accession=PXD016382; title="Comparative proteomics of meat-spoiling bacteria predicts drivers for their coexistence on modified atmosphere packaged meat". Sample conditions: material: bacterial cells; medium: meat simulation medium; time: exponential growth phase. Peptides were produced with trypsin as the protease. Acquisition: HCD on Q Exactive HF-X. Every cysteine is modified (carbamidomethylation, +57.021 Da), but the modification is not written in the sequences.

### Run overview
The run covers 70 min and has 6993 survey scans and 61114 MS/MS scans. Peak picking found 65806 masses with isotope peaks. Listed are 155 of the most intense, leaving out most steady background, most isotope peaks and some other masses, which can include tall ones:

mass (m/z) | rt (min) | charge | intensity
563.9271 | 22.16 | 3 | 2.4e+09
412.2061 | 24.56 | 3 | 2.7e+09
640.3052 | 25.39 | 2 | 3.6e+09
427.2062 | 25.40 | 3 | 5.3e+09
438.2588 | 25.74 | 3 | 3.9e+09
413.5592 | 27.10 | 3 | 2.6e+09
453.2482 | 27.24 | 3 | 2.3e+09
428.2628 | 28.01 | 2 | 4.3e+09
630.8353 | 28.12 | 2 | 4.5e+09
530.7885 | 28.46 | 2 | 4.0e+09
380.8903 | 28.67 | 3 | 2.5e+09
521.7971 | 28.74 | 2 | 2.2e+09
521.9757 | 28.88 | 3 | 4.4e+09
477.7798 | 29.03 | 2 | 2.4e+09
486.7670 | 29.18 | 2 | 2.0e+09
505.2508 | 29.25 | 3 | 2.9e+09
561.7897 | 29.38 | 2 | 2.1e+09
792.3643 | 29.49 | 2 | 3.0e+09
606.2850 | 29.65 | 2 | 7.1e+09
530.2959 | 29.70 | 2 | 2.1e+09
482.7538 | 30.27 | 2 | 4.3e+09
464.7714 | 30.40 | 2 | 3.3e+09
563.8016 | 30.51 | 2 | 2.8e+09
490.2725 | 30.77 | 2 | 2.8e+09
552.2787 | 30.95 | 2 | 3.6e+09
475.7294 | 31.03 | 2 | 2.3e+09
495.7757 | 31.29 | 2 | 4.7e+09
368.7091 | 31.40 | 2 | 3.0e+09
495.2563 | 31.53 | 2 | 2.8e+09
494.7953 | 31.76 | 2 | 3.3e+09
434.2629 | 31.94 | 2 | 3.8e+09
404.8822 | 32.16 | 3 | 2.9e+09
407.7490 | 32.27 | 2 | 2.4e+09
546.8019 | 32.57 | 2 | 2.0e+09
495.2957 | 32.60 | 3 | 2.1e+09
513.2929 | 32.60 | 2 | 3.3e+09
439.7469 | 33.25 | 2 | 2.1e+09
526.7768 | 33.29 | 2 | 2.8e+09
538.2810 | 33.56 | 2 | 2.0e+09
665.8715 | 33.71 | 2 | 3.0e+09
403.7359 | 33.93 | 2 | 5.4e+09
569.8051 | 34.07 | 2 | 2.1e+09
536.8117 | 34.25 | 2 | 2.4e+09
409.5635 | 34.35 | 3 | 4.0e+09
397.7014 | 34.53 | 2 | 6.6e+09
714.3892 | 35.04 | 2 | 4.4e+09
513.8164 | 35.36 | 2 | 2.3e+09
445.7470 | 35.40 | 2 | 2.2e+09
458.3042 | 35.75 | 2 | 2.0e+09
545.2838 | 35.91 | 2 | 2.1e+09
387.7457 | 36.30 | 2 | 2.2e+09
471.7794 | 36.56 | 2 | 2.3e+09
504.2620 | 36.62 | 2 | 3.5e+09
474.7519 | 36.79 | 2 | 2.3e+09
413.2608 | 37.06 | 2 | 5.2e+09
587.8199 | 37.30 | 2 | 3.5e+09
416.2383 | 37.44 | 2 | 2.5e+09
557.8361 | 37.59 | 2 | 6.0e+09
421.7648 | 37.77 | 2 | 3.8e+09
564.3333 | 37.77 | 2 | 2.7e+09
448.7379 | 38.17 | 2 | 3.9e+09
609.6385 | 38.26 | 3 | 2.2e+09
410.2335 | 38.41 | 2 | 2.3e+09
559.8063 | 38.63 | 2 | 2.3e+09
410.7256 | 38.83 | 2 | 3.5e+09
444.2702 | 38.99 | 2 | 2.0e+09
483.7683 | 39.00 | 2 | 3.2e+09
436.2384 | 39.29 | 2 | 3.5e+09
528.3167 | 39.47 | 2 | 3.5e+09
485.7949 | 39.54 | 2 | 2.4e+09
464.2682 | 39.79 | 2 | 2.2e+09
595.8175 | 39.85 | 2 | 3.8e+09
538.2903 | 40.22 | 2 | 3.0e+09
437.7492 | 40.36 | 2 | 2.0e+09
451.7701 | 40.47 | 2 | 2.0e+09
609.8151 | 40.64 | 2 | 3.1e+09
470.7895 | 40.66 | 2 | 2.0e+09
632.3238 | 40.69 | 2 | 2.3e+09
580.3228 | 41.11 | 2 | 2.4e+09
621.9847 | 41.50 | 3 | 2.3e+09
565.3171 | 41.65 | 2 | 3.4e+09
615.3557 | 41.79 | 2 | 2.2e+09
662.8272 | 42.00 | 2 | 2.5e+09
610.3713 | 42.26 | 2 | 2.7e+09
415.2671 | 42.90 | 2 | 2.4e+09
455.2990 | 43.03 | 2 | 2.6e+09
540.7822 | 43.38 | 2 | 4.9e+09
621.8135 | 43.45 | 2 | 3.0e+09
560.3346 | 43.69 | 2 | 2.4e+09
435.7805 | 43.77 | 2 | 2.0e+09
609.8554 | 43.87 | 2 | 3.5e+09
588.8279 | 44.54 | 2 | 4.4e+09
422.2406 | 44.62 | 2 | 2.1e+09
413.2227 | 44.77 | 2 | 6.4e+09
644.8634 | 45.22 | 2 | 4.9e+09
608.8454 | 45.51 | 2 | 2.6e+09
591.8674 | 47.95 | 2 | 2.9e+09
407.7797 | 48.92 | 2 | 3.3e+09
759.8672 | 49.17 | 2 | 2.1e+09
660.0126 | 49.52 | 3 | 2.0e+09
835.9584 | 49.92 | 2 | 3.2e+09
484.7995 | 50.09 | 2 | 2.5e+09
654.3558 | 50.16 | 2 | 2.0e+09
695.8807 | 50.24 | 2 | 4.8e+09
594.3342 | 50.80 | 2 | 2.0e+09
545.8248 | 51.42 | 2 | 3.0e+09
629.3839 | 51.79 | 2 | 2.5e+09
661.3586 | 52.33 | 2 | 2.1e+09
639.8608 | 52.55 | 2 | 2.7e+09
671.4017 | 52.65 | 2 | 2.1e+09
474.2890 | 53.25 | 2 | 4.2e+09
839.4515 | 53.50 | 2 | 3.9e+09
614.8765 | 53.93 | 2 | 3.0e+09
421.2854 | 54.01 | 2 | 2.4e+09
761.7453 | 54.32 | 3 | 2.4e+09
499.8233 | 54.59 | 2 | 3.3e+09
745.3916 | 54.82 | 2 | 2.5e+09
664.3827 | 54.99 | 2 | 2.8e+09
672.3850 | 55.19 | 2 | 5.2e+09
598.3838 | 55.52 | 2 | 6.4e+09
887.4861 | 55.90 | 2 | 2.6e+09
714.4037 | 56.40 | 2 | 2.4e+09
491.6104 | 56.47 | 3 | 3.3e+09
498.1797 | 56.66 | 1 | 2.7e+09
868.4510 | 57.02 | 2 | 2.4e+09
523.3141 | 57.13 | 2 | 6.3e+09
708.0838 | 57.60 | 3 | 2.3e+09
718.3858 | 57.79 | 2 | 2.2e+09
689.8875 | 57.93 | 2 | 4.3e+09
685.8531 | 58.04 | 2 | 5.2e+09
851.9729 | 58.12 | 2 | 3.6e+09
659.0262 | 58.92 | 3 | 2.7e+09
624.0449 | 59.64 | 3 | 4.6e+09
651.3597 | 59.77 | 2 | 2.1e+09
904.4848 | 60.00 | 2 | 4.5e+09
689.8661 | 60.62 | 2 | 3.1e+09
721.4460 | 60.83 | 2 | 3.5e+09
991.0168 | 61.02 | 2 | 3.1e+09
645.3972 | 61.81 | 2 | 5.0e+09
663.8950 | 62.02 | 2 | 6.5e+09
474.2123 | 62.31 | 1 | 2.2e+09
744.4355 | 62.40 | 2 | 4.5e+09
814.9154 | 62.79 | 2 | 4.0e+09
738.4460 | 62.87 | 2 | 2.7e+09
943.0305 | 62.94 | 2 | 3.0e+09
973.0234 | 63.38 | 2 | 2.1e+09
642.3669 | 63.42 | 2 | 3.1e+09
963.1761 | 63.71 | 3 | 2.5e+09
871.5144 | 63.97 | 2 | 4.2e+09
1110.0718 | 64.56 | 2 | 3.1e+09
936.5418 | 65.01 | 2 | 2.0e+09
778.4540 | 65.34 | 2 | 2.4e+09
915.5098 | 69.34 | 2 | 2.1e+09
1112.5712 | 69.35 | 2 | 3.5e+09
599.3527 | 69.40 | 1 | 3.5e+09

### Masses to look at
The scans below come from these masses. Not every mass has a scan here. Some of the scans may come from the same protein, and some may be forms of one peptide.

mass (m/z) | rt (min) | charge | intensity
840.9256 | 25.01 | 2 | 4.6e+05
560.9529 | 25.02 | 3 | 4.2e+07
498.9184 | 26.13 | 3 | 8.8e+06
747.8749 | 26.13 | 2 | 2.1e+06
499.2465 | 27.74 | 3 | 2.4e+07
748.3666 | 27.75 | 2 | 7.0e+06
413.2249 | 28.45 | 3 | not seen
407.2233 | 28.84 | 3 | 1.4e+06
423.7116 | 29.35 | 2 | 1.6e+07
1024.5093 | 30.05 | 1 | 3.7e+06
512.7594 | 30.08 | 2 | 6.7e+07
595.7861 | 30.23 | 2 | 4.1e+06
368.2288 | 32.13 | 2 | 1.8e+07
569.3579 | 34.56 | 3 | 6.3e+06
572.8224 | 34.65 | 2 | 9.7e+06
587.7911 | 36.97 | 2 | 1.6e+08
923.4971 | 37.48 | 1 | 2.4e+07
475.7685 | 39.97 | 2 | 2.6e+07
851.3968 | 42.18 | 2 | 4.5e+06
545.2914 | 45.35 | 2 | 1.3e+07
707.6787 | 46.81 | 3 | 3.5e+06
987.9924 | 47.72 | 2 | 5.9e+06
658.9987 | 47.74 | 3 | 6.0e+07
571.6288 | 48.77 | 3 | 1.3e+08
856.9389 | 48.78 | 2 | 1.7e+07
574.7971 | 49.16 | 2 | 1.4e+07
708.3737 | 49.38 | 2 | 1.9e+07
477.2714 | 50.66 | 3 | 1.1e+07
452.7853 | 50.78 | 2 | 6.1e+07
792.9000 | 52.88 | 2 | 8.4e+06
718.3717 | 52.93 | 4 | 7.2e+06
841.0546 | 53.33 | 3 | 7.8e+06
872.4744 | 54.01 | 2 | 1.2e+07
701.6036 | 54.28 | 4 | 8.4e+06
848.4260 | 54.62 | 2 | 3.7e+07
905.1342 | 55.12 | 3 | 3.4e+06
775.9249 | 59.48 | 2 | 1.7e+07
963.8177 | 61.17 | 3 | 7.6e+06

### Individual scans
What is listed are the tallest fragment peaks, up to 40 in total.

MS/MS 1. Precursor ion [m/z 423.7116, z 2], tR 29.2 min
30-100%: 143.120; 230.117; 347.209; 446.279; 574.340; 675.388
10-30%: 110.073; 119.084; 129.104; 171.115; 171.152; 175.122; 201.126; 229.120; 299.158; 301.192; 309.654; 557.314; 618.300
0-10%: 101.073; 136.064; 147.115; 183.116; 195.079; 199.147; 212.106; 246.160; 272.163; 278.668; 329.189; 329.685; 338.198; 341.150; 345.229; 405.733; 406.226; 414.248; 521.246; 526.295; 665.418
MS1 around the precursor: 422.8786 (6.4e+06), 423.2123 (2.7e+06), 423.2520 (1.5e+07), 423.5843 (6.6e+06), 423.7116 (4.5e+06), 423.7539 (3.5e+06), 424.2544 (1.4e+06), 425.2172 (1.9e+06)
Assignments:
- 147.115: y1 +K
- 521.246: y4 +DQM
- 618.300: y5 +P
- 309.654: y5²⁺
- 229.120: b2 +ID
- 129.104: y1-H2O
- 201.126: a2
- 101.073: immonium Q
Sequences that fit:
1) IDPDQMK - very likely
Another precursor seems to contribute: GITQVTAR (2+), giving b2 171.115, y1 175.122, y2 246.160, b3 272.163, y3 347.209, y4 446.279, y5 574.340, y6 675.388

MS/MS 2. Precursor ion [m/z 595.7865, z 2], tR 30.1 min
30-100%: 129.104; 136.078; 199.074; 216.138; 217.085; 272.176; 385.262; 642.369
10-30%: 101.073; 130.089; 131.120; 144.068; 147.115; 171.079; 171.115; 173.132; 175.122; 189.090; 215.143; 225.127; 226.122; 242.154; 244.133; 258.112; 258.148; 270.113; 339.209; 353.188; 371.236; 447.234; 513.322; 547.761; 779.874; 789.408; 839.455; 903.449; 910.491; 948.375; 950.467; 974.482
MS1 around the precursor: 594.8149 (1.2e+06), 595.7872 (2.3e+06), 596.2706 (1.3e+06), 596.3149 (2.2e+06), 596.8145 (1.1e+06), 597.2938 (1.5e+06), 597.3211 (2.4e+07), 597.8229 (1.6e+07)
Assignments:
- 175.122: y1 +R
- 272.176: y2 +P
- 385.262: y3 +L
- 513.322: y4 +Q
- 642.369: y5 +E
- 789.408: y6 +M(+15.99)
- 903.449: y7 +N
- 974.482: y8 +A
- 217.085: b2 +DT
- 839.455: y7-CH4SO
- 910.491: y8-CH4SO
- 199.074: b2-H2O
- 270.113: b3-H2O
- 189.090: a2
- 242.154: QL internal
- 258.112: EQ internal
- 339.209: QLP internal
- 101.073: immonium Q
Sequences that fit:
1) DTANM(+15.99)EQLPR - near certain

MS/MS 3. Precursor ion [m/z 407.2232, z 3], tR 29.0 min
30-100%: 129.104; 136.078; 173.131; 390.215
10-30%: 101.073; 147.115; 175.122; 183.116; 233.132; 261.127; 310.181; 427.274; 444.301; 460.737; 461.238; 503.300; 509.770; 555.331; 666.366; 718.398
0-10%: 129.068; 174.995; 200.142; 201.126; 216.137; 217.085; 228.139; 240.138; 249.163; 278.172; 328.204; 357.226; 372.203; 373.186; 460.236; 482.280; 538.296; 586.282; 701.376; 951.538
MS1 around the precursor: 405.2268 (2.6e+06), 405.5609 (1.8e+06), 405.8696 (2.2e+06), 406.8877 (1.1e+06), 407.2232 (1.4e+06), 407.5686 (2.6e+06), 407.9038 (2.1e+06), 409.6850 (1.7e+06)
Assignments: -
Sequences that fit: unassigned

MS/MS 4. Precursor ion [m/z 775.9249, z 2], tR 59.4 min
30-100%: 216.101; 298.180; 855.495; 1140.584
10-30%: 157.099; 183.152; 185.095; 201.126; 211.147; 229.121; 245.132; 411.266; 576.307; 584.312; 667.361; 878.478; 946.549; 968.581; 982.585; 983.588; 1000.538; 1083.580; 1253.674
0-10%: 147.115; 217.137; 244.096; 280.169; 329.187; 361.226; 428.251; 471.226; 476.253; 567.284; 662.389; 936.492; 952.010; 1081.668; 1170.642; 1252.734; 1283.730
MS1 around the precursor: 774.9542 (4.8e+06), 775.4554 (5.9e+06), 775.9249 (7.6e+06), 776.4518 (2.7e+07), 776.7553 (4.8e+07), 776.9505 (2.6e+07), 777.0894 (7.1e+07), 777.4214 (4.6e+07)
Assignments:
- 147.115: y1 +K
- 576.307: y5
- 936.492: y8 +NFV
- 1140.584: y10 +GF
- 1253.674: y11 +L
- 185.095: b2 +SP
- 298.180: b3 +L
- 411.266: b4 +L
- 280.169: b3-H2O
- 157.099: a2
Sequences that fit:
1) SPLLGFNFVTDNVK - very likely
Another precursor seems to contribute: DLAGNLLPHFISVR (2+), giving b2 229.121, y3 361.226, b5 471.226, b6 584.312, y7 855.495, y8 968.581, y9 1081.668, y11 1252.734

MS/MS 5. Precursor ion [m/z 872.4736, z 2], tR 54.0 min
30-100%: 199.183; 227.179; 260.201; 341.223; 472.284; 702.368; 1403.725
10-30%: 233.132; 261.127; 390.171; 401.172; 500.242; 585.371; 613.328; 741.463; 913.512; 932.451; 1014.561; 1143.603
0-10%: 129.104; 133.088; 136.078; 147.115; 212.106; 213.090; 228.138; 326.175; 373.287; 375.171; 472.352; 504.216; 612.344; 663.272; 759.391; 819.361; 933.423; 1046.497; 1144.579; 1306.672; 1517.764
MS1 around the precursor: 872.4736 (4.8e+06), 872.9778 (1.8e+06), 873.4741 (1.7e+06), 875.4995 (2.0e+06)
Assignments:
- 147.115: y1 +K
- 260.201: y2 +L
- 472.284: y4 +PD
- 585.371: y5 +I
- 741.463: y7 +GV
- 913.512: y9 +GD
- 1014.561: y10 +T
- 1143.603: y11 +E
- 1306.672: y12 +Y
- 1403.725: y13 +P
- 702.368: y13²⁺
- 1517.764: y14 +N
- 759.391: y14²⁺
- 227.179: b2 +II
- 341.223: b3 +N
- 129.104: y1-H2O
- 199.183: a2
- 212.106: NP internal
- 213.090: PD internal
- 228.138: IN internal
- 233.132: PY-CO internal
- 261.127: PY internal
- 326.175: IPD internal
- 375.171: NPY internal
- 390.171: PYE internal
- 504.216: NPYE internal
- 663.272: PYETGD internal
- 136.078: immonium Y
Sequences that fit:
1) IINPYETGDGVIPDLK - near certain

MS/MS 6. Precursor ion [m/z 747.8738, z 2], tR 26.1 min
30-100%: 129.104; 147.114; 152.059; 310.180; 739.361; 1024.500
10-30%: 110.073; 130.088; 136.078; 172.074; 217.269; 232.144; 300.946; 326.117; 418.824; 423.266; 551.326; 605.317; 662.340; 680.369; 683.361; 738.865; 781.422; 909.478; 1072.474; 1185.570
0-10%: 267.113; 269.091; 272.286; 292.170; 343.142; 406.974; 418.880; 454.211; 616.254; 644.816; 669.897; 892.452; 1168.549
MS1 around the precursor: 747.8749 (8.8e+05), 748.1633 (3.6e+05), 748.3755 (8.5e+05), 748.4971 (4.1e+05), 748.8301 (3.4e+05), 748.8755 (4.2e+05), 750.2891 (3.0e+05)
Assignments:
- 147.114: y1 +K
- 310.180: y2 +Y
- 423.266: y3 +I
- 551.326: y5 +GA
- 680.369: y6 +E
- 781.422: y7 +T
- 909.478: y8 +Q
- 1024.500: y9 +D
- 605.317: y11²⁺ +GK
- 662.340: y12²⁺ +N
- 172.074: b2 +GN
- 343.142: b4 +NG
- 1072.474: b11
- 1185.570: b12 +I
- 129.104: y1-H2O
- 130.088: y1-NH3
- 292.170: y2-H2O
- 892.452: y8-NH3
- 269.091: b3-NH3
- 326.117: b4-NH3
- 454.211: b5-NH3
- 1168.549: b12-NH3
- 738.865: parent-H2O²⁺
- 739.361: parent-NH3²⁺
- 136.078: immonium Y
Sequences that fit:
1) GNNGKDQTEGAIYK - near certain

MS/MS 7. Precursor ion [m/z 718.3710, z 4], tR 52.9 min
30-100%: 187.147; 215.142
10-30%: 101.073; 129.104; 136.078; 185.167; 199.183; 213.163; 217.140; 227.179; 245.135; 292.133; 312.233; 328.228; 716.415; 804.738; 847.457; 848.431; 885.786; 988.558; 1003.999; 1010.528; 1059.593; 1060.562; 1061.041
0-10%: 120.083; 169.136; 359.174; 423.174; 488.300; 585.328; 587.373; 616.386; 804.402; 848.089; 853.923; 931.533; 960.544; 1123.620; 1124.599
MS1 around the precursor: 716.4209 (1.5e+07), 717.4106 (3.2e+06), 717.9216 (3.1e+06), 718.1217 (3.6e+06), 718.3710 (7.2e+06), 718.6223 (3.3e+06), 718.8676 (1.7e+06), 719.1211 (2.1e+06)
Assignments:
- 488.300: y4
- 587.373: y5 +V
- 716.415: y6 +E
- 847.457: y7 +M
- 960.544: y8 +L
- 853.923: y14²⁺
- 1003.999: y17²⁺ +GDK
- 804.402: y20³⁺ +YQI
- 848.089: y21³⁺ +M
- 885.786: y22³⁺ +L
- 215.142: b2 +TL
- 328.228: b3 +L
- 187.147: a2
- 199.183: LL-CO internal
- 217.140: LM-CO internal
- 227.179: LL internal
- 245.135: LM internal
- 292.133: YQ internal
- 423.174: MYQ internal
- 101.073: immonium Q
- 136.078: immonium Y
- 804.738: y20³⁺+i
Sequences that fit:
1) TLLMYQIGDKPENYDQLMEVANKR as its M+1 isotope - very likely

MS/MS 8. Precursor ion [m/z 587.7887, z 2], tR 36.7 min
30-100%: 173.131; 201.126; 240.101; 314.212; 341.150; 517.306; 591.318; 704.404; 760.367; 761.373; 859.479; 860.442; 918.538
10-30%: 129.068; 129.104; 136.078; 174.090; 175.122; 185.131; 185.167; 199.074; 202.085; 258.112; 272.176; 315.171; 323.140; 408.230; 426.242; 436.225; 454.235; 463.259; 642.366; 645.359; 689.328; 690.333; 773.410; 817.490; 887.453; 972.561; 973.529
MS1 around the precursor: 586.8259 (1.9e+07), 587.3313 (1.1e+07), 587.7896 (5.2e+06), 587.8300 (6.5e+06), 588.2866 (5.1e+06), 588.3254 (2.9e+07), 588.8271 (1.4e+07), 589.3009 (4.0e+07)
Relative to scan 2, this peptide measures about 16.00 Da lighter. Shared peaks include that scan's y1, y2 and y5. Shifted by that mass: that scan's y6 to 773.410, y7 to 887.453.
Assignments:
- 175.122: y1 +R
- 272.176: y2 +P
- 642.366: y5 +EQL
- 773.410: y6 +M
- 887.453: y7 +N
- 199.074: b2-H2O
Sequences that fit:
1) DTANMEQLPR - very likely
Another precursor seems to contribute: EQTLLGATGTGK (2+), giving b2 258.112, y5 463.259, y7 591.318, y8 704.404, y9 817.490, y10 918.538

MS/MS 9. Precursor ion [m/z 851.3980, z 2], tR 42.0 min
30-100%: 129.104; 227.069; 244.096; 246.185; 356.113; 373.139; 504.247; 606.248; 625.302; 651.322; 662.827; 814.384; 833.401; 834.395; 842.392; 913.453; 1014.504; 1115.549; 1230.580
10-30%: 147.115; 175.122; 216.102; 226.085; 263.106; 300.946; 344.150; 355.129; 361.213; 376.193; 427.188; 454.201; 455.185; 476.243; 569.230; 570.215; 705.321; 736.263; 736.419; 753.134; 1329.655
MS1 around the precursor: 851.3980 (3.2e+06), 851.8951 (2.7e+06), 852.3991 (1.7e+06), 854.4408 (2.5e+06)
Assignments:
- 147.115: y1 +K
- 504.247: y4 +NNE
- 651.322: y5 +F
- 814.384: y6 +Y
- 913.453: y7 +V
- 1014.504: y8 +T
- 1115.549: y9 +T
- 1230.580: y10 +D
- 1329.655: y11 +V
- 244.096: b2 +QD
- 373.139: b3 +E
- 129.104: y1-H2O
- 226.085: b2-H2O
- 227.069: b2-NH3
- 355.129: b3-H2O
- 356.113: b3-NH3
- 454.201: b4-H2O
- 455.185: b4-NH3
- 569.230: b5-H2O
- 570.215: b5-NH3
- 216.102: a2
- 842.392: parent-H2O²⁺
- 344.150: DEV internal
Sequences that fit:
1) QDEVDTTVYFNNEK - near certain

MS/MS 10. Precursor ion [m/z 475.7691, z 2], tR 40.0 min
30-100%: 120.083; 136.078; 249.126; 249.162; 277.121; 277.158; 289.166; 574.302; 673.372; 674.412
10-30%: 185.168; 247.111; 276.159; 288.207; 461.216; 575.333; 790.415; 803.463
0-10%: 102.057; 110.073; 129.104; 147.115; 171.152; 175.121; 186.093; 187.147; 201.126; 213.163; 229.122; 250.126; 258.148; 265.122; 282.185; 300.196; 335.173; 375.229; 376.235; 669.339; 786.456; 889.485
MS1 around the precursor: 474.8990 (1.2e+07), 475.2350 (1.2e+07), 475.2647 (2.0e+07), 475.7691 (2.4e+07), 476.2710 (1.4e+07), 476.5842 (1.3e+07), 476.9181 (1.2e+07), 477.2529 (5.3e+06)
Assignments:
- 147.115: y1 +K
- 276.159: y2 +E
- 375.229: y3 +V
- 674.412: y6 +VVT
- 803.463: y7 +E
- 277.121: b2 +FE
- 129.104: y1-H2O
- 258.148: y2-H2O
- 249.126: a2
- 282.185: VVT-H2O internal
- 300.196: VVT internal
- 102.057: immonium E
- 120.083: immonium F
Sequences that fit:
1) FEVVTVEK - very likely
Another precursor seems to contribute: YLVLGDNR (2+), giving y1 175.121, b2 277.158, y2 289.166, y4 461.216, y5 574.302, y6 673.372, y7 786.456

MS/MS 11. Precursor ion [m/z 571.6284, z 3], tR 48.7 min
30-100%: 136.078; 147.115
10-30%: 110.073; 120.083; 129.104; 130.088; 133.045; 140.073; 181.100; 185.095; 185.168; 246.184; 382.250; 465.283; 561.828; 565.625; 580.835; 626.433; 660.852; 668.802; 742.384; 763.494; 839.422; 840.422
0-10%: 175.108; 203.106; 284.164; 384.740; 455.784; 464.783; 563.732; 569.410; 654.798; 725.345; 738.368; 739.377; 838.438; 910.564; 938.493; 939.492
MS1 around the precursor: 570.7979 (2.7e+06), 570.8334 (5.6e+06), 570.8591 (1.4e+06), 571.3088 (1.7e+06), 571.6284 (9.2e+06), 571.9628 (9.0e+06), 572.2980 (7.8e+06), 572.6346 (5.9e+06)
Assignments:
- 147.115: y1 +K
- 246.184: y2 +V
- 569.410: y5 +PLL
- 626.433: y6 +G
- 763.494: y7 +H
- 382.250: y7²⁺
- 910.564: y8 +F
- 455.784: y8²⁺
- 580.835: y10²⁺ +SY
- 660.852: y11²⁺ +C
- 742.384: y12²⁺ +Y
- 129.104: y1-H2O
- 130.088: y1-NH3
- 563.732: b9-H2O²⁺
- 668.802: b11-H2O²⁺
- 725.345: b12-H2O²⁺
- 565.625: parent-H2O³⁺
- 110.073: immonium H
- 120.083: immonium F
- 133.045: immonium C(cam)
- 136.078: immonium Y
Sequences that fit:
1) QTYCSYFHGPLLVK - near certain

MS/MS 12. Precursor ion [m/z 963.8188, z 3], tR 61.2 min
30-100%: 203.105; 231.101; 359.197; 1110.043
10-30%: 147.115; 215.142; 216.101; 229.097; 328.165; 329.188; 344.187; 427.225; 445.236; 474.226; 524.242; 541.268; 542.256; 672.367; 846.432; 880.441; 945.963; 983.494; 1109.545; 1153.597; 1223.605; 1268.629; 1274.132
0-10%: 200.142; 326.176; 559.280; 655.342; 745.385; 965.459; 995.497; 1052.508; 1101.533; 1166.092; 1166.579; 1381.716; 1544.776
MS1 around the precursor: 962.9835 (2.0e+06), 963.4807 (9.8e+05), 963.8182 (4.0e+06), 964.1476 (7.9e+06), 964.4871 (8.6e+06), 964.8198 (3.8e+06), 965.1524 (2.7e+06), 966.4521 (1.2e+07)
Assignments:
- 147.115: y1 +K
- 359.197: y3 +PD
- 474.226: y4 +D
- 745.385: y7 +GTL
- 846.432: y8 +T
- 983.494: y9 +H
- 1153.597: y11 +GL
- 1268.629: y12 +D
- 1381.716: y13 +L
- 1544.776: y14 +Y
- 880.441: y16²⁺ +SQ
- 945.963: y17²⁺ +M
- 995.497: y18²⁺ +V
- 1109.545: y20²⁺ +NN
- 1166.092: y21²⁺ +I
- 231.101: b2 +TE
- 344.187: b3 +L
- 445.236: b4 +T
- 559.280: b5 +N
- 672.367: b6 +I
- 326.176: b3-H2O
- 427.225: b4-H2O
- 541.268: b5-H2O
- 542.256: b5-NH3
- 655.342: b6-NH3
- 203.105: a2
- 215.142: LT internal
- 216.101: TN internal
- 229.097: NN internal
- 328.165: NNV internal
- 329.188: LTN internal
- 1110.043: y20²⁺+i
Sequences that fit:
1) TELTNINNVMSQYLDGLHTGTLDPDK - near certain

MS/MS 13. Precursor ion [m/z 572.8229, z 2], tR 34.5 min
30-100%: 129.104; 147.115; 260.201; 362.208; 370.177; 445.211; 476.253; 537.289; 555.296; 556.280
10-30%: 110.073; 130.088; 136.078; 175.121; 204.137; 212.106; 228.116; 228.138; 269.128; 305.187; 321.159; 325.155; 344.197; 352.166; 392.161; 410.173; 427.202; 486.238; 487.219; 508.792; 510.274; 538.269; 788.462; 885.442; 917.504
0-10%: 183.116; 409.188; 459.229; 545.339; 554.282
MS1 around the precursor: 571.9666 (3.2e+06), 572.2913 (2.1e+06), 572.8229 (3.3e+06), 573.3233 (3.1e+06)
Assignments:
- 147.115: y1 +K
- 260.201: y2 +I
- 545.339: y5 +LGD
- 788.462: y7 +DK
- 917.504: y8 +E
- 508.792: y9²⁺ +V
- 228.138: b3 +GAV
- 885.442: b9
- 129.104: y1-H2O
- 130.088: y1-NH3
Sequences that fit:
1) GAVEDKLGDIK - near certain

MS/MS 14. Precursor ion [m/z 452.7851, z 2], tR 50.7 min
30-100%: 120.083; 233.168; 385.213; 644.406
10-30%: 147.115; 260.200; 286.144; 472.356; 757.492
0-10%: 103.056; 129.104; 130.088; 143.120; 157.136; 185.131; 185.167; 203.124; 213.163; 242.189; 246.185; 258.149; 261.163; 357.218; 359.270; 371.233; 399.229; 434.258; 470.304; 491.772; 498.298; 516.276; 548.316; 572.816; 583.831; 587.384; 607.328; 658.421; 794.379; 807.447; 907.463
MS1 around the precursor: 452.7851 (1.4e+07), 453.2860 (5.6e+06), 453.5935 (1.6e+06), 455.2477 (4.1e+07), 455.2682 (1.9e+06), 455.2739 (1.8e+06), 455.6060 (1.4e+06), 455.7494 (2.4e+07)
Assignments:
- 147.115: y1 +K
- 260.200: y2 +I
- 359.270: y3 +V
- 472.356: y4 +I
- 587.384: y5 +D
- 644.406: y6 +G
- 757.492: y7 +I
- 261.163: b2 +FI
- 129.104: y1-H2O
- 130.088: y1-NH3
- 242.189: y2-H2O
- 233.168: a2
- 185.167: IV-CO internal
- 213.163: IV internal
- 286.144: IGD internal
- 385.213: GDIV internal
- 399.229: IGDI internal
- 120.083: immonium F
Sequences that fit:
1) FIGDIVIK - near certain

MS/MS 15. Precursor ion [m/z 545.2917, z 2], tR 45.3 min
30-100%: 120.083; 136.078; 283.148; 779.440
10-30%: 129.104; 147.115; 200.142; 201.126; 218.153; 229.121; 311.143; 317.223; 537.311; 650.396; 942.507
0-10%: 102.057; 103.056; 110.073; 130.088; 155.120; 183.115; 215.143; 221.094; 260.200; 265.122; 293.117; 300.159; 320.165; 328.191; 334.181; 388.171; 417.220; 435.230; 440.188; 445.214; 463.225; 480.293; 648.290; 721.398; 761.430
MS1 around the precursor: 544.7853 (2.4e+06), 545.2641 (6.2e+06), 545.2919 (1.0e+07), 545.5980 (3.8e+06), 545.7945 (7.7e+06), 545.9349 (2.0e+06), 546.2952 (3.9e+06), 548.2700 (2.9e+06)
Assignments:
- 147.115: y1 +K
- 218.153: y2 +A
- 317.223: y3 +V
- 480.293: y4 +Y
- 537.311: y5 +G
- 650.396: y6 +L
- 779.440: y7 +E
- 942.507: y8 +Y
- 311.143: b2 +FY
- 440.188: b3 +E
- 129.104: y1-H2O
- 130.088: y1-NH3
- 200.142: y2-H2O
- 201.126: y2-NH3
- 761.430: y7-H2O
- 283.148: a2
- 221.094: GY internal
- 265.122: YE-CO internal
- 293.117: YE internal
- 300.159: ELG internal
- 320.165: GYV internal
- 334.181: LGY internal
- 463.225: YELG internal
- 102.057: immonium E
- 120.083: immonium F
- 136.078: immonium Y
Sequences that fit:
1) FYELGYVAK - near certain

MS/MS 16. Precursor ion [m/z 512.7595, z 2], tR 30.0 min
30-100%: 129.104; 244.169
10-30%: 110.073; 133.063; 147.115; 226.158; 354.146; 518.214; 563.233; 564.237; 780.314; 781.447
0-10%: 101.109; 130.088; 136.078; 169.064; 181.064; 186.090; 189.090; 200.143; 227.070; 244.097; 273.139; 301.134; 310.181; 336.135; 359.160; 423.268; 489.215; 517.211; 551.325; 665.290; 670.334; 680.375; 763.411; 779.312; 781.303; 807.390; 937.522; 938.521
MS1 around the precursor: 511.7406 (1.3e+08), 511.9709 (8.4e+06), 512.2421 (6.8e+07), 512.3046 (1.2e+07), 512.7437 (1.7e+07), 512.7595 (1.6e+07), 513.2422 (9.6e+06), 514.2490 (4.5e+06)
Relative to scan 6, this peptide measures about 470.23 Da lighter. Recurring here: scan 6's y1, y2, y3, y5 and y6.
Assignments:
- 147.115: y1 +K
- 310.181: y2 +Y
- 423.268: y3 +I
- 551.325: y5 +GA
- 680.375: y6 +E
- 244.097: b2 +DQ
- 129.104: y1-H2O
- 130.088: y1-NH3
- 763.411: y7-H2O
- 227.070: b2-NH3
- 101.109: immonium K
- 136.078: immonium Y
Sequences that fit:
1) DQTEGAIYK - near certain

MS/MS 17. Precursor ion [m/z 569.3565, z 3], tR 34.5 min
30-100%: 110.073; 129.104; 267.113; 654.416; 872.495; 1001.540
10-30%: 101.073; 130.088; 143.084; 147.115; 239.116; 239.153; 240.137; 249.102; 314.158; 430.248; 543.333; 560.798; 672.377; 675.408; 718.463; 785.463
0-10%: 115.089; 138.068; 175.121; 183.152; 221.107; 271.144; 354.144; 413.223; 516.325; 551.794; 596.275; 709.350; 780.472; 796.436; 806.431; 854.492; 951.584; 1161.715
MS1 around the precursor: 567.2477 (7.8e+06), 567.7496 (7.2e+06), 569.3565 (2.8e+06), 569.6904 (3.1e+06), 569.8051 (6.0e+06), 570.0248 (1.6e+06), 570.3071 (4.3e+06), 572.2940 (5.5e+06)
Assignments:
- 147.115: y1 +K
- 654.416: y12²⁺
- 718.463: y13²⁺ +K
- 143.084: b2 +AA
- 271.144: b3 +Q
- 951.584: b9
- 1161.715: b11 +PI
- 675.408: b13²⁺ +TS
- 780.472: b15²⁺ +PI
- 129.104: y1-H2O
- 130.088: y1-NH3
- 240.137: b5-NH3²⁺
- 115.089: a2
- 101.073: immonium Q
Sequences that fit:
1) AAQKPIVSRPITSPIK - very likely
Another precursor seems to contribute: HESLELPASR (2+), giving y1 175.121, b2 267.113, b3 354.144, y4 430.248, y5 543.333, b5 596.275, y6 672.377, y7 785.463, y8 872.495, y9 1001.540

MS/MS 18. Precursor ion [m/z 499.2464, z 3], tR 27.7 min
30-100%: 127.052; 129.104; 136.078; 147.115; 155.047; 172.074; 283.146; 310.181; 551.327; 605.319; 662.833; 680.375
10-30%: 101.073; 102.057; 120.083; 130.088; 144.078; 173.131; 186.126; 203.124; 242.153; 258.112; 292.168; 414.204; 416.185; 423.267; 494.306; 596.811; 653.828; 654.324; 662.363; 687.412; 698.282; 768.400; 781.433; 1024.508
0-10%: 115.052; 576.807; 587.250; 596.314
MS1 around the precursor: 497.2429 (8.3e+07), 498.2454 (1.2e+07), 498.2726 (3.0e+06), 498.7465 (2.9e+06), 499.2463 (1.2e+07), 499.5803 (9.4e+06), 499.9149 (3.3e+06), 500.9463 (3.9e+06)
Assignments:
- 147.115: y1 +K
- 310.181: y2 +Y
- 423.267: y3 +I
- 494.306: y4 +A
- 551.327: y5 +G
- 680.375: y6 +E
- 662.833: y12²⁺
- 172.074: b2 +GN
- 129.104: y1-H2O
- 130.088: y1-NH3
- 292.168: y2-H2O
- 662.363: y6-H2O
- 653.828: y12-H2O²⁺
- 654.324: y12-NH3²⁺
- 155.047: b2-NH3
- 698.282: b7-NH3
- 144.078: a2
- 242.153: GAI internal
- 258.112: EGA internal
- 102.057: immonium E
- 136.078: immonium Y
Sequences that fit:
1) GNNGEDKTEGAIYK - near certain

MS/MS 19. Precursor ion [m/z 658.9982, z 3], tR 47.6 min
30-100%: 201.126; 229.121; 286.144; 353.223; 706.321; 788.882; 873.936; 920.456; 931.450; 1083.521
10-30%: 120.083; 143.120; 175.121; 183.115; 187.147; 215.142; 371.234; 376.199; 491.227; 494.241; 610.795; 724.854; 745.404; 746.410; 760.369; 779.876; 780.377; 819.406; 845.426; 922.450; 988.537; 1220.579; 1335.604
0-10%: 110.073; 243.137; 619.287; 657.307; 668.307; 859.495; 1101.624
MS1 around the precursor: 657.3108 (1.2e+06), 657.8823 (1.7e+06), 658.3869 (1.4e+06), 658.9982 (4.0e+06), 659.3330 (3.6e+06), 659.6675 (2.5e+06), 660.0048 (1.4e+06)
Assignments:
- 175.121: y1 +R
- 376.199: y3 +NS
- 491.227: y4 +D
- 619.287: y5 +Q
- 706.321: y6 +S
- 819.406: y7 +L
- 920.456: y8 +T
- 1083.521: y9 +Y
- 1220.579: y10 +H
- 610.795: y10²⁺
- 1335.604: y11 +D
- 668.307: y11²⁺
- 724.854: y12²⁺ +L
- 760.369: y13²⁺ +A
- 788.882: y14²⁺ +G
- 845.426: y15²⁺ +I
- 873.936: y16²⁺ +G
- 931.450: y17²⁺ +D
- 229.121: b2 +ID
- 286.144: b3 +G
- 779.876: y14-H2O²⁺
- 922.450: y17-H2O²⁺
- 201.126: a2
- 187.147: TL-CO internal
- 215.142: TL internal
- 110.073: immonium H
- 780.377: y14-H2O²⁺+i
Sequences that fit:
1) IDGIGALDHYTLSQDNSR - near certain

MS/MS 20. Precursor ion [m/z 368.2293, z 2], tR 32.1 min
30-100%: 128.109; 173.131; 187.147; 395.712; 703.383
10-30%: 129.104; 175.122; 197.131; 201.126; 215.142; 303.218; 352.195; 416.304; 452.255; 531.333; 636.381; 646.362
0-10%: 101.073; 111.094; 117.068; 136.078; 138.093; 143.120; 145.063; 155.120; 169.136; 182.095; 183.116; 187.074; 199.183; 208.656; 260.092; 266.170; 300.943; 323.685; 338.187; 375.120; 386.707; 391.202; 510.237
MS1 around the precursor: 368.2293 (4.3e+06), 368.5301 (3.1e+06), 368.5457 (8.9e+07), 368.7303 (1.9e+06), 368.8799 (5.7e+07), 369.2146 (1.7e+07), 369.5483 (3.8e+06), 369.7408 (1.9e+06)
Assignments:
- 636.381: y6
- 129.104: a2
- 136.078: immonium Y
Sequences that fit:
1) VGVYAVK - toss-up

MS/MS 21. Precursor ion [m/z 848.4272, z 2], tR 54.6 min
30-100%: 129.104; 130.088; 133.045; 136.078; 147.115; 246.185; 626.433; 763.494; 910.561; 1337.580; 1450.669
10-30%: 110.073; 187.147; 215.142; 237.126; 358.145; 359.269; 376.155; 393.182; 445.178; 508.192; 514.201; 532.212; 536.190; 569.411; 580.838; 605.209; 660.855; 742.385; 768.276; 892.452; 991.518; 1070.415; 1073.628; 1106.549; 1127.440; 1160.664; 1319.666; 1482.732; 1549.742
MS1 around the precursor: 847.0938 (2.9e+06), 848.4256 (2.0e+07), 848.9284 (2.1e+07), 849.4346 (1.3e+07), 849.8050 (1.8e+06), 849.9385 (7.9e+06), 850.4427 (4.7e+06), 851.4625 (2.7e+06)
Compared with scan 11, this peptide measures about 17.02 Da lighter. Shared peaks include scan 11's y2, y5, y6, y7, y8, y10²⁺, y11²⁺ and y12²⁺.
Assignments:
- 147.115: y1 +K
- 246.185: y2 +V
- 359.269: y3 +L
- 569.411: y5 +PL
- 626.433: y6 +G
- 763.494: y7 +H
- 910.561: y8 +F
- 1073.628: y9 +Y
- 1160.664: y10 +S
- 580.838: y10²⁺
- 660.855: y11²⁺ +C
- 742.385: y12²⁺ +Y
- 376.155: b3 +(-17.03)-QTY
- 536.190: b4 +C
- 1070.415: b8
- 1127.440: b9 +G
- 1337.580: b11 +PL
- 1450.669: b12 +L
- 1549.742: b13 +V
- 129.104: y1-H2O
- 130.088: y1-NH3
- 358.145: b3-H2O
- 605.209: b5-H2O
- 768.276: b6-H2O
- 508.192: a4
- 110.073: immonium H
- 133.045: immonium C(cam)
- 136.078: immonium Y
Sequences that fit:
1) (-17.03)-QTYCSYFHGPLLVK - near certain
Another precursor seems to contribute: ITYGGVDVDLETTWK (2+), giving b2 215.142, y7 892.452, y8 991.518, y9 1106.549, y12 1319.666, y13 1482.732

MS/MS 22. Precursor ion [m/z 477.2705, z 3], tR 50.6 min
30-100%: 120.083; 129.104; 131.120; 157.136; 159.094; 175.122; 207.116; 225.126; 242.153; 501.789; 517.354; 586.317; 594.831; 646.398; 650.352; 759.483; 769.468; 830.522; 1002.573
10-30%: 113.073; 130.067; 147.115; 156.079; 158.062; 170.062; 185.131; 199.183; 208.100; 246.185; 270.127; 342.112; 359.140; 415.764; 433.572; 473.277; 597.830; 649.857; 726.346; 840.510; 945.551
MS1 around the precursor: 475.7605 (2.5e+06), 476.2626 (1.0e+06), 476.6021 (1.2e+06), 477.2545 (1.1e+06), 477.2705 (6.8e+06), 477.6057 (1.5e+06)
Assignments: -
Sequences that fit: unidentified

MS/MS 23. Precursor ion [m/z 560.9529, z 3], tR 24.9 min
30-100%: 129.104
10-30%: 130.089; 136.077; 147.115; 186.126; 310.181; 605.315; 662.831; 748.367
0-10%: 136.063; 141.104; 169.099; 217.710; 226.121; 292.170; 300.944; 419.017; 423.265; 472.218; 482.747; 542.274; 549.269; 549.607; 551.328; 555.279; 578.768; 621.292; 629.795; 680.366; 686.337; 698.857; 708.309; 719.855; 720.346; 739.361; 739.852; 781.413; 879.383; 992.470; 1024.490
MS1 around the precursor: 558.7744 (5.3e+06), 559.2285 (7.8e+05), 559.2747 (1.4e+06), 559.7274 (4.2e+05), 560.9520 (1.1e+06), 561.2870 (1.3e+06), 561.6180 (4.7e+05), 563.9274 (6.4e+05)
Compared with scan 6, this peptide measures about 186.10 Da heavier. Recurring here: scan 6's y1, y2, y3, y5, y6, y7, y9 and y11²⁺.
Assignments:
- 147.115: y1 +K
- 310.181: y2 +Y
- 423.265: y3 +I
- 551.328: y5 +GA
- 680.366: y6 +E
- 781.413: y7 +T
- 1024.490: y9 +DQ
- 605.315: y11²⁺ +GK
- 662.831: y12²⁺ +N(+0.98)
- 719.855: y13²⁺ +N
- 748.367: y14²⁺ +G
- 186.126: b2 +GK
- 472.218: b5 +GNN(+0.98)
- 629.795: b13²⁺
- 686.337: b14²⁺ +I
- 129.104: y1-H2O
- 130.089: y1-NH3
- 292.170: y2-H2O
- 739.361: y14-H2O²⁺
- 739.852: y14-NH3²⁺
- 169.099: b2-NH3
- 226.121: b3-NH3
- 621.292: b13-NH3²⁺
- 555.279: parent-NH3³⁺
- 136.077: immonium Y
Sequences that fit:
1) GKGNN(+0.98)GKDQTEGAIYK - near certain

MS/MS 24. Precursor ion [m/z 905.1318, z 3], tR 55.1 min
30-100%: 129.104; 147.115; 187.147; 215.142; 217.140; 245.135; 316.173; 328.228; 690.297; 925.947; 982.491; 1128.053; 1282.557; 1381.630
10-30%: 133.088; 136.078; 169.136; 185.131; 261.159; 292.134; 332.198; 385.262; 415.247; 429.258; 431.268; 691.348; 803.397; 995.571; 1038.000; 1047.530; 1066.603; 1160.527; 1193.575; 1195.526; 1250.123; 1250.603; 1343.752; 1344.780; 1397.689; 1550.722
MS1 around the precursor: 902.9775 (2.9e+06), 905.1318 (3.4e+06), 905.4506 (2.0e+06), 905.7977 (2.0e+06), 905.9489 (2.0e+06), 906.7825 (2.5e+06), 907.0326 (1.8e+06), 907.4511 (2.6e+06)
Assignments:
- 147.115: y1 +K
- 261.159: y2 +N
- 332.198: y3 +A
- 431.268: y4 +V
- 691.348: y6 +ME
- 1047.530: y9 +DQL
- 925.947: y16²⁺
- 982.491: y17²⁺ +I
- 1128.053: y19²⁺ +YQ
- 1193.575: y20²⁺ +M
- 1250.123: y21²⁺ +L
- 215.142: b2 +TL
- 328.228: b3 +L
- 129.104: y1-H2O
- 1038.000: y18-NH3²⁺
- 187.147: a2
- 292.134: YQ internal
- 136.078: immonium Y
Sequences that fit:
1) TLLMYQIGDKPENYDQLMEVANK - very likely
Another precursor seems to contribute: LMALVSDNYIGCYYK (2+), giving b2 245.135, b3 316.173, b4 429.258, y5 690.297, y9 1195.526, y10 1282.557, y11 1381.630

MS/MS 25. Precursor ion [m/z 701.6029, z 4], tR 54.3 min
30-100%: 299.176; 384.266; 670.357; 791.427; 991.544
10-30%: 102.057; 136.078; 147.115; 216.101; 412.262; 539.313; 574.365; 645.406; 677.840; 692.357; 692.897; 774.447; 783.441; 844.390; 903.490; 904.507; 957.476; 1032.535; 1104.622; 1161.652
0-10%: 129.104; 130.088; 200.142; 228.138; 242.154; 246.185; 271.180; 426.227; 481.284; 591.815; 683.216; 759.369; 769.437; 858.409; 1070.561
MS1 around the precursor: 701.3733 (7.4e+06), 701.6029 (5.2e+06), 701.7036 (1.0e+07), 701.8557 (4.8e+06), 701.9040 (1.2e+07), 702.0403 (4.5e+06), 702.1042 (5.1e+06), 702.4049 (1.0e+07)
Assignments:
- 426.227: y3 +NHR
- 539.313: y4 +L
- 670.357: y5 +M
- 783.441: y6 +L
- 591.815: y10²⁺
- 677.840: y12²⁺ +GD
- 759.369: y13²⁺ +Y
- 844.390: b7
- 957.476: b8 +L
- 1070.561: b9 +L
- 858.409: y15-NH3²⁺
- 136.078: immonium Y
Sequences that fit:
1) VCHLYGNLLNTYGDN(+0.98)GNLLMLNHR as its M+1 isotope - likely
2) VCHLYGNLLNTYGDNGN(+0.98)LLMLNHR as its M+1 isotope - long shot

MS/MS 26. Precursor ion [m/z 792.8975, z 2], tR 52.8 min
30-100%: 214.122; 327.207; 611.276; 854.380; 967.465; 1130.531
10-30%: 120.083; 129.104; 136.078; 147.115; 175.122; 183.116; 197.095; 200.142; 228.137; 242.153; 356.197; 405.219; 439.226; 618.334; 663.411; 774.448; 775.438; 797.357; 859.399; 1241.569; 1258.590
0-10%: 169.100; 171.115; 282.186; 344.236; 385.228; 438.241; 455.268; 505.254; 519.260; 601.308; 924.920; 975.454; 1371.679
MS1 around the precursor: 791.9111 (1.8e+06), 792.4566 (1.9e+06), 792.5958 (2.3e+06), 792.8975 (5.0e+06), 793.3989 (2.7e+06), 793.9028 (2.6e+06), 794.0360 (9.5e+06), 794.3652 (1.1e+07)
Assignments:
- 147.115: y1 +K
- 439.226: y3 +YE
- 611.276: y5 +GD
- 797.357: y6 +W
- 854.380: y7 +G
- 967.465: y8 +I
- 1130.531: y9 +Y
- 1258.590: y10 +Q
- 1371.679: y11 +L
- 214.122: b2 +VN
- 327.207: b3 +L
- 455.268: b4 +Q
- 618.334: b5 +Y
- 129.104: y1-H2O
- 1241.569: y10-NH3
- 197.095: b2-NH3
- 438.241: b4-NH3
- 601.308: b5-NH3
- 171.115: IG internal
- 200.142: NL-CO internal
- 228.137: NL internal
- 242.153: LQ internal
- 356.197: NLQ internal
- 405.219: LQY internal
- 519.260: NLQY internal
- 136.078: immonium Y
Sequences that fit:
1) VNLQYIGWGDYEK - near certain

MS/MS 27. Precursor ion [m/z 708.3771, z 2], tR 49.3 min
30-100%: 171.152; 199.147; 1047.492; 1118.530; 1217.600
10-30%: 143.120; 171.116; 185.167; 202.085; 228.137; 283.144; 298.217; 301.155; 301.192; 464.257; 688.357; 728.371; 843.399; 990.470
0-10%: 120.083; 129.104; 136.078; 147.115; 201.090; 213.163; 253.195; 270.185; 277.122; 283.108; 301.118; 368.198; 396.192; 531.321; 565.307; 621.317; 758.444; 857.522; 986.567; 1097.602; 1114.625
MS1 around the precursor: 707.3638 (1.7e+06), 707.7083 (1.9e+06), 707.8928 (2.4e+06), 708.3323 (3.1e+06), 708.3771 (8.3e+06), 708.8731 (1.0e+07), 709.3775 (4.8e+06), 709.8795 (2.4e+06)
Assignments:
- 147.115: y1 +K
- 301.192: y3 +GP
- 464.257: y4 +Y
- 565.307: y5 +T
- 728.371: y6 +Y
- 843.399: y7 +D
- 990.470: y8 +F
- 1047.492: y9 +G
- 1118.530: y10 +A
- 1217.600: y11 +V
- 199.147: b2 +VV
- 298.217: b3 +V
- 129.104: y1-H2O
- 171.152: a2
- 143.120: VA-CO internal
- 171.116: VA internal
- 228.137: VAG internal
- 270.185: VVA internal
- 120.083: immonium F
- 136.078: immonium Y
Sequences that fit:
1) VVVAGFDYTYGPK - near certain

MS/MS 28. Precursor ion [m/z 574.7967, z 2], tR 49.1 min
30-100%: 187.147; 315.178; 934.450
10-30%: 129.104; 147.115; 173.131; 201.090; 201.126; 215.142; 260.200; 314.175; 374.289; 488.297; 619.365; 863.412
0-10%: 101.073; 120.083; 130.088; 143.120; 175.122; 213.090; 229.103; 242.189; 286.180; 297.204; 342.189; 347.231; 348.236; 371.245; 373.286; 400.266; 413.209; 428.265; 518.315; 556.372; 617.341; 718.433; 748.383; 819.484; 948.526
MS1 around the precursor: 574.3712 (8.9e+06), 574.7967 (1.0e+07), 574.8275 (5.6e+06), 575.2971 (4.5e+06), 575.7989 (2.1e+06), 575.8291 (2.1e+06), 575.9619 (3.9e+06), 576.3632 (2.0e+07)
Assignments:
- 147.115: y1 +K
- 260.200: y2 +L
- 488.297: y4 +PM
- 617.341: y5 +E
- 748.383: y6 +M
- 863.412: y7 +D
- 934.450: y8 +A
- 215.142: b2 +TL
- 286.180: b3 +A
- 129.104: y1-H2O
- 130.088: y1-NH3
- 242.189: y2-H2O
- 187.147: a2
- 229.103: PM internal
- 342.189: PML internal
Sequences that fit:
1) TLADMEPMLK - near certain

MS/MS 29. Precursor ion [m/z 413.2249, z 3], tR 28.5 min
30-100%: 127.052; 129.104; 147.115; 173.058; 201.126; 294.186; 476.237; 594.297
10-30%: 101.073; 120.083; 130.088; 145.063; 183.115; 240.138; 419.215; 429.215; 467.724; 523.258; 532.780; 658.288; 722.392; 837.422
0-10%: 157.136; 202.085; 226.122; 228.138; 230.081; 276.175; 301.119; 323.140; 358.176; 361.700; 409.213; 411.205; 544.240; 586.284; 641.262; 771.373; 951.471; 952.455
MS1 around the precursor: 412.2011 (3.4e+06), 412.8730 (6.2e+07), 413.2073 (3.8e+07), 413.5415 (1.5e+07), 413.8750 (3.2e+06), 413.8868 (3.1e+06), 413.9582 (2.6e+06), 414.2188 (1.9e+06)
Assignments: -
Sequences that fit: not identified

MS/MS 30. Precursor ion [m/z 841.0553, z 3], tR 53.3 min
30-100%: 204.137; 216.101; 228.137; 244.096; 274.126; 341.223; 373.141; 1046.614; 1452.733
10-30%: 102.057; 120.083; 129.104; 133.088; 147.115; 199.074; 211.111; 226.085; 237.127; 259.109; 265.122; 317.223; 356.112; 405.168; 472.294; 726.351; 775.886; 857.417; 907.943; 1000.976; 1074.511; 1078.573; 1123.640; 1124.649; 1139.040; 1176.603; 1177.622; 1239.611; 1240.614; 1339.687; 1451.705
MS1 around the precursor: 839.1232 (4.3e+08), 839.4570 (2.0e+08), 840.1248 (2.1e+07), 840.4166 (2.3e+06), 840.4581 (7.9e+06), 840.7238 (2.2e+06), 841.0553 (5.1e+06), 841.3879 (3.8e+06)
Assignments:
- 147.115: y1 +K
- 204.137: y2 +G
- 317.223: y3 +L
- 1451.705: y13
- 726.351: y13²⁺
- 775.886: y14²⁺ +V
- 857.417: y15²⁺ +Y
- 907.943: y16²⁺ +T
- 1000.976: y18²⁺ +GE
- 1074.511: y19²⁺ +F
- 1139.040: y20²⁺ +E
- 244.096: b2 +NE
- 373.141: b3 +E
- 129.104: y1-H2O
- 226.085: b2-H2O
- 356.112: b3-NH3
- 216.101: a2
- 237.127: TY-CO internal
- 265.122: TY internal
- 102.057: immonium E
- 120.083: immonium F
Sequences that fit:
1) NEEFGETYVGFENHNGMTFLGK as its M+1 isotope - very likely

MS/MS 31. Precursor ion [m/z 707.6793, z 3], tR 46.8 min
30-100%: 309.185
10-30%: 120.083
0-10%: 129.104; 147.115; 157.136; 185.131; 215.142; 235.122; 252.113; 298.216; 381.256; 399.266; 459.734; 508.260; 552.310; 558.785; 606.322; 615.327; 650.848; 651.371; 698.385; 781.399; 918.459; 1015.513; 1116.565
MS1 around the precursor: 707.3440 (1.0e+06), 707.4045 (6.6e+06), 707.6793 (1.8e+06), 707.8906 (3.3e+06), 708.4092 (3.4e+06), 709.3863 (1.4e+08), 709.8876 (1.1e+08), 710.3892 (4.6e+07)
Assignments:
- 147.115: y1 +K
- 552.310: y4 +YLE
- 651.371: y5 +V
- 252.113: b2 +NH
- 781.399: y13-H2O²⁺
Sequences that fit:
1) NHMSAWNTGNNEIVYLEK as its M+1 isotope - toss-up

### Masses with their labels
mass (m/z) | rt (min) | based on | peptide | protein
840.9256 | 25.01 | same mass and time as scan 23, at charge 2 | GKGNN(+0.98)GKDQTEGAIYK | gatD
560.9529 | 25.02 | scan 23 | GKGNN(+0.98)GKDQTEGAIYK | gatD
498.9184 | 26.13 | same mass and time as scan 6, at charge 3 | GNNGKDQTEGAIYK | gatD
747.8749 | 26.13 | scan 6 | GNNGKDQTEGAIYK | gatD
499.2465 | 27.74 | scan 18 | GNNGEDKTEGAIYK | a variant or close relative of gatD
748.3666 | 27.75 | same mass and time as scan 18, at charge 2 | GNNGEDKTEGAIYK | a variant or close relative of gatD
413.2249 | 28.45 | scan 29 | no label | -
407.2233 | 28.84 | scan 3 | no label | -
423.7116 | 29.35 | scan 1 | IDPDQMK | ribF
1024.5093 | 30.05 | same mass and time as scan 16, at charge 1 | DQTEGAIYK | gatD
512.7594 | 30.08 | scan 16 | DQTEGAIYK | gatD
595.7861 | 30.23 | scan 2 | DTANM(+15.99)EQLPR | ribF
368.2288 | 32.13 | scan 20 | VGVYAVK (uncertain) | ribF, if the peptide is right
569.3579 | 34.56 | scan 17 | AAQKPIVSRPITSPIK | ABC transporter substrate-binding protein (A0AAW8REM8)
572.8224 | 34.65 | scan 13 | GAVEDKLGDIK | CsbD family protein (A0A2R7ZWJ2)
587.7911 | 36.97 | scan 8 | DTANMEQLPR | ribF
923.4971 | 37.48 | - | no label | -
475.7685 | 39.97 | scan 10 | FEVVTVEK | ribF
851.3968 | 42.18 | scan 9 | QDEVDTTVYFNNEK | ribF
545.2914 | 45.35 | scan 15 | FYELGYVAK | ABC transporter substrate-binding protein (A0AAW8REM8)
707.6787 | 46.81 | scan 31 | NHMSAWNTGNNEIVYLEK as its M+1 isotope (uncertain) | ABC transporter substrate-binding protein (A0AAW8REM8), if the peptide is right
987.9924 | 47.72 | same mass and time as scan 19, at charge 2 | IDGIGALDHYTLSQDNSR | gatD
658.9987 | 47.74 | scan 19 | IDGIGALDHYTLSQDNSR | gatD
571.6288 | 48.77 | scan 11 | QTYCSYFHGPLLVK | gatD
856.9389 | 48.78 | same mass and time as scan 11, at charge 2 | QTYCSYFHGPLLVK | gatD
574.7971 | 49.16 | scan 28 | TLADMEPMLK | ABC transporter substrate-binding protein (A0AAW8REM8)
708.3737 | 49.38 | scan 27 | VVVAGFDYTYGPK | ribF
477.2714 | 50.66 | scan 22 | no label | -
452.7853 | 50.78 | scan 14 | FIGDIVIK | gatD
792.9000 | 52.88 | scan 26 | VNLQYIGWGDYEK | ABC transporter substrate-binding protein (A0AAW8REM8)
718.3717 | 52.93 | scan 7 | TLLMYQIGDKPENYDQLMEVANKR as its M+1 isotope | ABC transporter substrate-binding protein (A0AAW8REM8)
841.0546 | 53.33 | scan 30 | NEEFGETYVGFENHNGMTFLGK as its M+1 isotope | gatD
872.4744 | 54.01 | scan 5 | IINPYETGDGVIPDLK | ABC transporter substrate-binding protein (A0AAW8REM8)
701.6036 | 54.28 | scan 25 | VCHLYGNLLNTYGDN(+0.98)GNLLMLNHR as its M+1 isotope (uncertain) | gatD
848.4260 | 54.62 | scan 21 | (-17.03)-QTYCSYFHGPLLVK | gatD
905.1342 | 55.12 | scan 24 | TLLMYQIGDKPENYDQLMEVANK | ABC transporter substrate-binding protein (A0AAW8REM8)
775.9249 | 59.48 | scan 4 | SPLLGFNFVTDNVK | ABC transporter substrate-binding protein (A0AAW8REM8)
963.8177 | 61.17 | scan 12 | TELTNINNVMSQYLDGLHTGTLDPDK | ABC transporter substrate-binding protein (A0AAW8REM8)

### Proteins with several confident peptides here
- Scans 1, 2, 8, 9, 10 and 27: 5 peptides of Riboflavin biosynthesis protein (ribF, A0A2R7ZZV4). These scans cover residues 68-74, 123-145, 151-158 and 301-314 of its 314 residues. Scan 20 may belong here too.
- Scans 4, 5, 7, 12, 15, 17, 24, 26 and 28: 9 peptides of ABC transporter substrate-binding protein (MX635_13330, A0AAW8REM8). These scans cover residues 43-66, 75-87, 182-191, 236-251, 256-264, 300-315 and 418-457 of its 490 residues. Scan 31 may belong here too.
- Scans 6, 11, 14, 16, 18, 19, 21, 23, 25 and 30: 9 peptides of Lipid II isoglutaminyl synthase (glutamine-hydrolyzing) subunit GatD (gatD, A0A2R7ZYH1) or of its close relatives.